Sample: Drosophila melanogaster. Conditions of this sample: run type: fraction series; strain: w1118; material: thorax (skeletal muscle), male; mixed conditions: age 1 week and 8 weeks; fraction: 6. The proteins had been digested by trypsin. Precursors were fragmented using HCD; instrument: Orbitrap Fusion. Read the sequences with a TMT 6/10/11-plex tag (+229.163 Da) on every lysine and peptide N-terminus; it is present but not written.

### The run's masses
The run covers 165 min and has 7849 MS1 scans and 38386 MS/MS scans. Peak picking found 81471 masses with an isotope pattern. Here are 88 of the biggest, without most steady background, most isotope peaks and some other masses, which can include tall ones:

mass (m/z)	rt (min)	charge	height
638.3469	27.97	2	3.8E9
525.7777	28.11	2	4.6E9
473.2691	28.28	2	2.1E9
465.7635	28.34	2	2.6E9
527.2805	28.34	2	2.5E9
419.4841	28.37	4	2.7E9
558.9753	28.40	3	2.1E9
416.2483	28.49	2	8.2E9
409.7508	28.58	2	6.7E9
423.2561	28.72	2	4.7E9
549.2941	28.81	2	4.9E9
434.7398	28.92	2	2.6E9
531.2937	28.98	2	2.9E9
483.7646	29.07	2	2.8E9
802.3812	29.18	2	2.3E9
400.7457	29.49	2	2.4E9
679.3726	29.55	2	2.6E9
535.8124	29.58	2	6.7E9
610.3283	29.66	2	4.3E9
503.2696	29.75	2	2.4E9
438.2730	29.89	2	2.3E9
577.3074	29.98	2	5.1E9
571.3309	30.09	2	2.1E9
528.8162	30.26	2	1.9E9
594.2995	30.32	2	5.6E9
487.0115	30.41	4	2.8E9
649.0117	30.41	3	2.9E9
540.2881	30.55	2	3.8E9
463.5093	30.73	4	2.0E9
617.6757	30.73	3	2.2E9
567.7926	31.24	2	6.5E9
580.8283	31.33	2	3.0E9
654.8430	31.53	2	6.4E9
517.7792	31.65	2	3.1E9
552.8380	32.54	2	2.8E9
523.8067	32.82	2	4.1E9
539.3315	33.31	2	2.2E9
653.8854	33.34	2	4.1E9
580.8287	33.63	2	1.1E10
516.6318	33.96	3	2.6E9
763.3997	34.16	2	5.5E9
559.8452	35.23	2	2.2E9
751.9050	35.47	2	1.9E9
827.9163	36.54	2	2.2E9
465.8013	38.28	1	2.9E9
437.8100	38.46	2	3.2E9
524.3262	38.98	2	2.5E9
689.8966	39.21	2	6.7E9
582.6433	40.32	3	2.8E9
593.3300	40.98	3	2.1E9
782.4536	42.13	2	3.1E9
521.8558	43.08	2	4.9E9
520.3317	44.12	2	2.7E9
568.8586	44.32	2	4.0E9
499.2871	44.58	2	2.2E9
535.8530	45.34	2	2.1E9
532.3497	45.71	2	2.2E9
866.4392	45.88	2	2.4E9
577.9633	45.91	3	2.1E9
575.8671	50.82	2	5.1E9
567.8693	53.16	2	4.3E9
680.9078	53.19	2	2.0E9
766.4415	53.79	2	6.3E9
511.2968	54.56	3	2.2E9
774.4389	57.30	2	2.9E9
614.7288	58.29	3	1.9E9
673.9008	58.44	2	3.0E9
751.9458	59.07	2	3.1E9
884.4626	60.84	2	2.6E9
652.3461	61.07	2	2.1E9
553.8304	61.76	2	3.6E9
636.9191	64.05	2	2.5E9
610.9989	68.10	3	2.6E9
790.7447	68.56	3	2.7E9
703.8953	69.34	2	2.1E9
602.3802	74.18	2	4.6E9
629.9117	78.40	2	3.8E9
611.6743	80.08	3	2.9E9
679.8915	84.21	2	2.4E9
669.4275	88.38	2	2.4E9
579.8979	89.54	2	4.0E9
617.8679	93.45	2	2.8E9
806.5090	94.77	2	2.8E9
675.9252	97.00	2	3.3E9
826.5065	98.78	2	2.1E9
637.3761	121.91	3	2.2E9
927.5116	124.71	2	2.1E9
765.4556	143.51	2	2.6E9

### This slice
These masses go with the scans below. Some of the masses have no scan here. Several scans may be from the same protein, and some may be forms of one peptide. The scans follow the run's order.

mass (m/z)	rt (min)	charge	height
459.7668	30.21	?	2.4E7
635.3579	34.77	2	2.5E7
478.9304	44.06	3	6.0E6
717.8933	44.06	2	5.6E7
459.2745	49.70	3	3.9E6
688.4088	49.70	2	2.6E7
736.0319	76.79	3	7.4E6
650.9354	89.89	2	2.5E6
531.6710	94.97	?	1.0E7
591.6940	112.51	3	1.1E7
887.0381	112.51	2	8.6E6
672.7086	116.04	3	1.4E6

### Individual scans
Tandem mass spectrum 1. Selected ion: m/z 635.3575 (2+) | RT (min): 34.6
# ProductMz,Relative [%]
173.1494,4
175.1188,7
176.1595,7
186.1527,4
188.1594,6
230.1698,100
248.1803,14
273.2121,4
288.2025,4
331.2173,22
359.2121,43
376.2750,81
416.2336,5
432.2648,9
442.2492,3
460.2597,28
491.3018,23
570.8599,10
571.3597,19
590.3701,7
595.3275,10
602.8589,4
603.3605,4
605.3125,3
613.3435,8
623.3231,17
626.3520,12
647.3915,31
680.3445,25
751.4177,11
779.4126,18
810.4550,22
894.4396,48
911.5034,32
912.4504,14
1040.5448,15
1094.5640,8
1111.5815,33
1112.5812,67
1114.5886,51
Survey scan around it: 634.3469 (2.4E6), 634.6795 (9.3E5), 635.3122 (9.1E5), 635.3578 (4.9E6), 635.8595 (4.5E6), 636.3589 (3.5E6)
Peak identities: 376.2750 y(1) +K, 491.3018 y(2) +D, 590.3701 y(3) +V, 647.3915 y(4) +G, 810.4550 y(5) +Y, 911.5034 y(6) +T, 359.2121 b(1) +E, 460.2597 b(2) +T, 623.3231 b(3) +Y, 680.3445 b(4) +G, 779.4126 b(5) +V, 894.4396 b(6) +D, 442.2492 b(2)-H2O, 605.3125 b(3)-H2O, 331.2173 a(1), 432.2648 a(2), 595.3275 a(3), 751.4177 a(5), 626.3520 p-H2O(2+), 230.1698 cleaved tag
Possible identities: {"ETYGVDK": "99%"}

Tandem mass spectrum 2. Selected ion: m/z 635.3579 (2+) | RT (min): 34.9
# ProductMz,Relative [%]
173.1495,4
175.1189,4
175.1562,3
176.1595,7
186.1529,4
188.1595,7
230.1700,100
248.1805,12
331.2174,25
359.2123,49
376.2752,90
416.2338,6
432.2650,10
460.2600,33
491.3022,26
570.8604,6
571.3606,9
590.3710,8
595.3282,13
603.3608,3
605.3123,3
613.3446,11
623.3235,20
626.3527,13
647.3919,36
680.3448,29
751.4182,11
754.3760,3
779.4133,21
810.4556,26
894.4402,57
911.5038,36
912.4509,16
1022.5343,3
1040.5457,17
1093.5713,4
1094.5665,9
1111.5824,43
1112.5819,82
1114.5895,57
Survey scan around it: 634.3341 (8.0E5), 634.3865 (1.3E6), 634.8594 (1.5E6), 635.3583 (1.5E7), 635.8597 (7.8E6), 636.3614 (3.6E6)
The same precursor as scan 1 and at about the same time. The peaks in common include scan 1's b(5), b(6), y(1), y(2), y(3), y(4), y(5) and y(6).
Peak identities: 376.2752 y(1) +K, 491.3022 y(2) +D, 590.3710 y(3) +V, 647.3919 y(4) +G, 810.4556 y(5) +Y, 911.5038 y(6) +T, 359.2123 b(1) +E, 460.2600 b(2) +T, 623.3235 b(3) +Y, 680.3448 b(4) +G, 779.4133 b(5) +V, 894.4402 b(6) +D, 605.3123 b(3)-H2O, 331.2174 a(1), 432.2650 a(2), 595.3282 a(3), 751.4182 a(5), 626.3527 p-H2O(2+), 230.1700 cleaved tag
Possible identities: {"ETYGVDK": "99%"}

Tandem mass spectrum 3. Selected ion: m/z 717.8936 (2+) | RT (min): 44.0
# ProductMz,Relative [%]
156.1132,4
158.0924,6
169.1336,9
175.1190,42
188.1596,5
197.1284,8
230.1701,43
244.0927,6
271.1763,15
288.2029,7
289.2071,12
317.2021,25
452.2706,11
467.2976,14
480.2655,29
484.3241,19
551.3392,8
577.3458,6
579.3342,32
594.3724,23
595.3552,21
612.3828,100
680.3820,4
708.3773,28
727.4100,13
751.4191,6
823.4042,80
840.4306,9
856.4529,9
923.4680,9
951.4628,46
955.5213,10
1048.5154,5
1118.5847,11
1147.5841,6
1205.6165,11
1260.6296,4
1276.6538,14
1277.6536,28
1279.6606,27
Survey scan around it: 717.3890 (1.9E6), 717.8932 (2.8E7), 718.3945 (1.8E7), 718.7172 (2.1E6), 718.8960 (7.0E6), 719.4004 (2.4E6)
Peak identities: 175.1190 y(1) +R, 288.2029 y(2) +L, 484.3241 y(4) +PV, 612.3828 y(5) +Q, 727.4100 y(6) +D, 856.4529 y(7) +E, 955.5213 y(8) +V, 1118.5847 y(9) +Y, 317.2021 b(1) +S, 480.2655 b(2) +Y, 579.3342 b(3) +V, 708.3773 b(4) +E, 823.4042 b(5) +D, 951.4628 b(6) +Q, 1048.5154 b(7) +P, 1147.5841 b(8) +V, 158.0924 y(1)-NH3, 271.1763 y(2)-NH3, 467.2976 y(4)-NH3, 595.3552 y(5)-NH3, 289.2071 a(1), 452.2706 a(2), 551.3392 a(3), 680.3820 a(4), 923.4680 a(6), 169.1336 int. PV-CO, 197.1284 int. PV, 244.0927 int. DQ, 230.1701 cleaved tag
Possible identities: {"SYVEDQPVLR": "99%"}

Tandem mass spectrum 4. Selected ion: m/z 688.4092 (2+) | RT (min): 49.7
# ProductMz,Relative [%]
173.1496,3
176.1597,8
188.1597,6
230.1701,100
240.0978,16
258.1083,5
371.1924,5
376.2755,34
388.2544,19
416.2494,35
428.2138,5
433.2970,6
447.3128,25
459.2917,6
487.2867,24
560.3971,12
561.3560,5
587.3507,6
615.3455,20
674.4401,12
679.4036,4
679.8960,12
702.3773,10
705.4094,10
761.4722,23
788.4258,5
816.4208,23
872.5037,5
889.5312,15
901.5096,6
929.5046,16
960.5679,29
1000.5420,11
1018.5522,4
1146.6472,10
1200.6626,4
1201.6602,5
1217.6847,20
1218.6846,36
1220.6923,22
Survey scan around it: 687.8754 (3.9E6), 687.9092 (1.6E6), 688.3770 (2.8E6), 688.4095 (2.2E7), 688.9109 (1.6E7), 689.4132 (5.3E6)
Peak identities: 376.2755 y(1) +K, 447.3128 y(2) +A, 560.3971 y(3) +L, 674.4401 y(4) +N, 761.4722 y(5) +S, 889.5312 y(6) +Q, 960.5679 y(7) +A, 416.2494 b(1) +W, 487.2867 b(2) +A, 615.3455 b(3) +Q, 702.3773 b(4) +S, 816.4208 b(5) +N, 929.5046 b(6) +L, 1000.5420 b(7) +A, 872.5037 y(6)-NH3, 388.2544 a(1), 459.2917 a(2), 587.3507 a(3), 788.4258 a(5), 901.5096 a(6), 679.4036 p-H2O(2+), 679.8960 p-NH3(2+), 230.1701 cleaved tag
Possible identities: {"WAQSNLAK": "99%"}

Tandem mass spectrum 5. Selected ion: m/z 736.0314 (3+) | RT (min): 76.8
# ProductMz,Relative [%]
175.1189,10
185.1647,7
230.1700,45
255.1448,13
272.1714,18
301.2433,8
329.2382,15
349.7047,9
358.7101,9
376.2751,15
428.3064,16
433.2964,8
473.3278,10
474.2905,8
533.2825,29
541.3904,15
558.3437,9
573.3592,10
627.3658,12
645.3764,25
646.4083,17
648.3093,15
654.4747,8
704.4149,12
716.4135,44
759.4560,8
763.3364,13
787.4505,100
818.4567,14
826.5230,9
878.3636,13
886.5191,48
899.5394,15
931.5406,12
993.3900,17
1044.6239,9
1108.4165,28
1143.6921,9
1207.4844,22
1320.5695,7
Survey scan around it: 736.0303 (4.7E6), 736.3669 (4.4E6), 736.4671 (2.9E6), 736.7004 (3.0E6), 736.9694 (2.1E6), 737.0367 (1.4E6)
Peak identities: 175.1189 y(1) +R, 272.1714 y(2) +P, 533.2825 y(4) +FN, 648.3093 y(5) +D, 763.3364 y(6) +D, 878.3636 y(7) +D, 993.3900 y(8) +D, 1108.4165 y(9) +D, 1207.4844 y(10) +V, 1320.5695 y(11) +I, 558.3437 b(3) +TLN, 645.3764 b(4) +S, 716.4135 b(5) +A, 787.4505 b(6) +A, 886.5191 b(7) +V, 255.1448 y(2)-NH3, 627.3658 b(4)-H2O, 759.4560 a(6), 230.1700 cleaved tag
Possible identities: {"TLNSAAVIVDDDDDFNPR": "99%"}

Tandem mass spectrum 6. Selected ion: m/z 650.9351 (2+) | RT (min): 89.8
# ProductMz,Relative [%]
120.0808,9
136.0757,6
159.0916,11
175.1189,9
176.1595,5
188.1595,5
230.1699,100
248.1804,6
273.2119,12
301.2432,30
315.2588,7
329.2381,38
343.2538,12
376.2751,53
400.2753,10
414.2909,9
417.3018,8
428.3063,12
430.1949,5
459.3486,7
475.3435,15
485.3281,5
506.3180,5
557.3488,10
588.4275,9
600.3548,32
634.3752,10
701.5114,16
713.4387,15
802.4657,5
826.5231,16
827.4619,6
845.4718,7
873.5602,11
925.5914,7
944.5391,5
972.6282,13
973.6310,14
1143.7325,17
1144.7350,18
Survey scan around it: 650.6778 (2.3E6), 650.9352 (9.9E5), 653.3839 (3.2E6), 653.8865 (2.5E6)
Peak identities: 376.2751 y(1) +K, 475.3435 y(2) +V, 588.4275 y(3) +L, 701.5114 y(4) +L, 873.5602 y(6) +GD, 972.6282 y(7) +V, 329.2381 b(1) +V, 428.3063 b(2) +V, 485.3281 b(3) +G, 600.3548 b(4) +D, 713.4387 b(5) +L, 826.5231 b(6) +L, 925.5914 b(7) +V, 301.2432 a(1), 230.1699 cleaved tag, 973.6310 y(7) 13C
Possible identities: {"VVGDLLVK": "99%"}

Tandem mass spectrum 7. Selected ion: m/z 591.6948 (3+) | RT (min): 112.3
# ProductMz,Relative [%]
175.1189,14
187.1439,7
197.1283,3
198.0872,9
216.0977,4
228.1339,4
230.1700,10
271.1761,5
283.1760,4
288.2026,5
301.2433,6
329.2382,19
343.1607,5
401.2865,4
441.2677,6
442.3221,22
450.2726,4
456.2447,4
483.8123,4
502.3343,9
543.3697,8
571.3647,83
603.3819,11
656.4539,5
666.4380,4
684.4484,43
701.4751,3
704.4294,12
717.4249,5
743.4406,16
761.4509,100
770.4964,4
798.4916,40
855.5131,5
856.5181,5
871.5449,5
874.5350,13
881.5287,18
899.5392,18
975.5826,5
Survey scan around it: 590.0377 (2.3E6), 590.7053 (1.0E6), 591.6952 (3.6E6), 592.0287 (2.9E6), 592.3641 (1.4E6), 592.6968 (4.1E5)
Peak identities: 175.1189 y(1) +R, 288.2026 y(2) +L, 401.2865 y(3) +L, 502.3343 y(4) +T, 603.3819 y(5) +T, 704.4294 y(6) +T, 761.4509 y(7) +G, 874.5350 y(8) +I, 975.5826 y(9) +T, 329.2382 b(1) +V, 442.3221 b(2) +L, 571.3647 b(3) +E, 684.4484 b(4) +L, 798.4916 b(5) +N, 899.5392 b(6) +T, 271.1761 y(2)-NH3, 743.4406 y(7)-H2O, 856.5181 y(8)-H2O, 666.4380 b(4)-H2O, 881.5287 b(6)-H2O, 301.2433 a(1), 543.3697 a(3), 656.4539 a(4), 770.4964 a(5), 871.5449 a(6), 198.0872 int. NT-H2O, 216.0977 int. NT, 228.1339 int. LN, 230.1700 cleaved tag
Possible identities: {"VLELNTIGTTTLLR": "99%"}

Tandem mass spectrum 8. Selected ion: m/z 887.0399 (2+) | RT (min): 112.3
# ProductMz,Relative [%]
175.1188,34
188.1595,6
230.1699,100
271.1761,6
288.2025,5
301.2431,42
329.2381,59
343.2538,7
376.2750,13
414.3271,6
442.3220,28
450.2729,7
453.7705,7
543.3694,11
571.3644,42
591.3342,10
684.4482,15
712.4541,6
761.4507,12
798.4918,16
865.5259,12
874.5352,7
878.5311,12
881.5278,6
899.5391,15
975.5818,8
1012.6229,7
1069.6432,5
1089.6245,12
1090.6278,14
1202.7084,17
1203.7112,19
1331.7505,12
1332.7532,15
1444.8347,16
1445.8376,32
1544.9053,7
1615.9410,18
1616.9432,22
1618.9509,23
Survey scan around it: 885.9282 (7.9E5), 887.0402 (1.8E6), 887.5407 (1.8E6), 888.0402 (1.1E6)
Same neutral mass as scan 7, in a different charge state and at about the same time. Shared peaks include scan 7's b(4), b(5), b(6), y(1), y(2), y(7), y(8) and y(9).
Peak identities: 175.1188 y(1) +R, 288.2025 y(2) +L, 761.4507 y(7), 874.5352 y(8) +I, 975.5818 y(9) +T, 1089.6245 y(10) +N, 1202.7084 y(11) +L, 1331.7505 y(12) +E, 1444.8347 y(13) +L, 329.2381 b(1) +V, 442.3220 b(2) +L, 571.3644 b(3) +E, 684.4482 b(4) +L, 798.4918 b(5) +N, 899.5391 b(6) +T, 1012.6229 b(7) +I, 1069.6432 b(8) +G, 271.1761 y(2)-NH3, 881.5278 b(6)-H2O, 301.2431 a(1), 414.3271 a(2), 543.3694 a(3), 878.5311 p-NH3(2+), 230.1699 cleaved tag, 1090.6278 y(10) 13C, 1203.7112 y(11) 13C, 1332.7532 y(12) 13C
Possible identities: {"VLELNTIGTTTLLR": "99%"}

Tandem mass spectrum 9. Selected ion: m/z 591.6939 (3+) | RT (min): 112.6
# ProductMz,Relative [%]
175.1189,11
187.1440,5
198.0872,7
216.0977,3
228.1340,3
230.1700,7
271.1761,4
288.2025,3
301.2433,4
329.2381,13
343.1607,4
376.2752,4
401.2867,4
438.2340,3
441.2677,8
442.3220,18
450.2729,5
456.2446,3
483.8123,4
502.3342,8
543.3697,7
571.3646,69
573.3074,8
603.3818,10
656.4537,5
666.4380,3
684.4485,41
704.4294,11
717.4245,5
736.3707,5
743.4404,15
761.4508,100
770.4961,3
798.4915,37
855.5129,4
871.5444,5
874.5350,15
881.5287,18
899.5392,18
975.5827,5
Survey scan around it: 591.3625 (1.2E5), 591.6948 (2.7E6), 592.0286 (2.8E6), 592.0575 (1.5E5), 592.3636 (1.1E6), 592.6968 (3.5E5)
Same precursor as scan 7 and at about the same time. Recurring here: scan 7's y(2), y(3), y(4), y(5), y(6), y(7), y(8) and y(9).
Peak identities: 175.1189 y(1) +R, 288.2025 y(2) +L, 401.2867 y(3) +L, 502.3342 y(4) +T, 603.3818 y(5) +T, 704.4294 y(6) +T, 761.4508 y(7) +G, 874.5350 y(8) +I, 975.5827 y(9) +T, 329.2381 b(1) +V, 442.3220 b(2) +L, 571.3646 b(3) +E, 684.4485 b(4) +L, 798.4915 b(5) +N, 899.5392 b(6) +T, 271.1761 y(2)-NH3, 743.4404 y(7)-H2O, 666.4380 b(4)-H2O, 881.5287 b(6)-H2O, 301.2433 a(1), 543.3697 a(3), 656.4537 a(4), 770.4961 a(5), 871.5444 a(6), 198.0872 int. NT-H2O, 216.0977 int. NT, 228.1340 int. LN, 230.1700 cleaved tag
Possible identities: {"VLELNTIGTTTLLR": "99%"}

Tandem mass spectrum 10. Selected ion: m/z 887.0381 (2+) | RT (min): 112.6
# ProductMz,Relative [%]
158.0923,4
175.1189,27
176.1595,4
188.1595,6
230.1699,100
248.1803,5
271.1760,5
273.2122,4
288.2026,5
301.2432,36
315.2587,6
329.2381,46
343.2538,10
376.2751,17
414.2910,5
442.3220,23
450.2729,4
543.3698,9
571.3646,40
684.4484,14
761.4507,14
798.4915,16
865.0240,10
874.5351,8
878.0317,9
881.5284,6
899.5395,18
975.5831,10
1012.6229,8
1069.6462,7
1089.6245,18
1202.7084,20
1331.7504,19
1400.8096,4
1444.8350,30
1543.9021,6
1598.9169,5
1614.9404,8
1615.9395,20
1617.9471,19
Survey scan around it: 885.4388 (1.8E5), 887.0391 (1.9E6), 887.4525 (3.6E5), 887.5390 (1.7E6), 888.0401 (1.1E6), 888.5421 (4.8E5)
Same neutral mass as scan 7, at another charge and at about the same time. The peaks in common include that scan's b(4), b(5), b(6), y(1), y(2), y(7), y(8) and y(9).
Peak identities: 175.1189 y(1) +R, 288.2026 y(2) +L, 761.4507 y(7), 874.5351 y(8) +I, 975.5831 y(9) +T, 1089.6245 y(10) +N, 1202.7084 y(11) +L, 1331.7504 y(12) +E, 1444.8350 y(13) +L, 329.2381 b(1) +V, 442.3220 b(2) +L, 571.3646 b(3) +E, 684.4484 b(4) +L, 798.4915 b(5) +N, 899.5395 b(6) +T, 1012.6229 b(7) +I, 1069.6462 b(8) +G, 158.0923 y(1)-NH3, 271.1760 y(2)-NH3, 881.5284 b(6)-H2O, 301.2432 a(1), 543.3698 a(3), 878.0317 p-H2O(2+), 230.1699 cleaved tag
Possible identities: {"VLELNTIGTTTLLR": "99%"}

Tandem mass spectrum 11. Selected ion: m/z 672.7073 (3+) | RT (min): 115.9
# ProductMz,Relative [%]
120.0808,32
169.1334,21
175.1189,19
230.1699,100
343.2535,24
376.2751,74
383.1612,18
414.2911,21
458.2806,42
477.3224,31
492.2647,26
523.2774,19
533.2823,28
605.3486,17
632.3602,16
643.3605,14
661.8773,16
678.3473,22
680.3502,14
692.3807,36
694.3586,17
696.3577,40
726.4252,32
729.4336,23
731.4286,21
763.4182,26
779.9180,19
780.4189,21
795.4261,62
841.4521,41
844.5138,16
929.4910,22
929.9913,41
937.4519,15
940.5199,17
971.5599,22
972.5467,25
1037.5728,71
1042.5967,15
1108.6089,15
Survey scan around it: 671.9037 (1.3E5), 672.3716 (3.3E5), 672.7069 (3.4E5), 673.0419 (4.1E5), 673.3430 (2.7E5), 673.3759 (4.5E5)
Peak identities: 175.1189 y(1) +R, 726.4252 y(6), 841.4521 y(7) +D, 940.5199 y(8) +V, 1037.5728 y(9) +P, 1108.6089 y(10) +A, 696.3577 b(4), 795.4261 b(5) +V, 632.3602 b(4)-CH4SO, 678.3473 b(4)-H2O, 731.4286 b(5)-CH4SO, 844.5138 b(6)-CH4SO, 120.0808 Imm-F, 230.1699 cleaved tag
Possible identities: {"M(+15.99)AFTVIAPVDLNLNPR": "99%"}

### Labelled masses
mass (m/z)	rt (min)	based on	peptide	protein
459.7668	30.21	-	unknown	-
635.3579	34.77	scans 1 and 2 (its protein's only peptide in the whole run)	ETYGVDK	GH16843p (Q8I941) (rests on one peptide)
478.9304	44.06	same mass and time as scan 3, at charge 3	SYVEDQPVLR	sicily
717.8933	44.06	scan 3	SYVEDQPVLR	sicily
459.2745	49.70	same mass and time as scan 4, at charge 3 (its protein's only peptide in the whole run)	WAQSNLAK	Ctl1 (rests on one peptide)
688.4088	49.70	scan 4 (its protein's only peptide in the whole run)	WAQSNLAK	Ctl1 (rests on one peptide)
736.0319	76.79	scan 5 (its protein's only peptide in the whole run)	TLNSAAVIVDDDDDFNPR	lqfR (rests on one peptide)
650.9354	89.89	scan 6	VVGDLLVK	Letm1
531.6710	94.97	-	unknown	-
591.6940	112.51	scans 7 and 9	VLELNTIGTTTLLR	Letm1
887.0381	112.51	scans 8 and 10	VLELNTIGTTTLLR	Letm1
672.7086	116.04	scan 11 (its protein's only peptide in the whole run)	M(+15.99)AFTVIAPVDLNLNPR	LD44267p (Q9VI53) (rests on one peptide)

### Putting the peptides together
- Scans 6, 7, 8, 9 and 10: 2 peptides of Mitochondrial proton/calcium exchanger protein (Letm1, P91927). These scans cover residues 360-373 and 691-698 of its 1013 residues.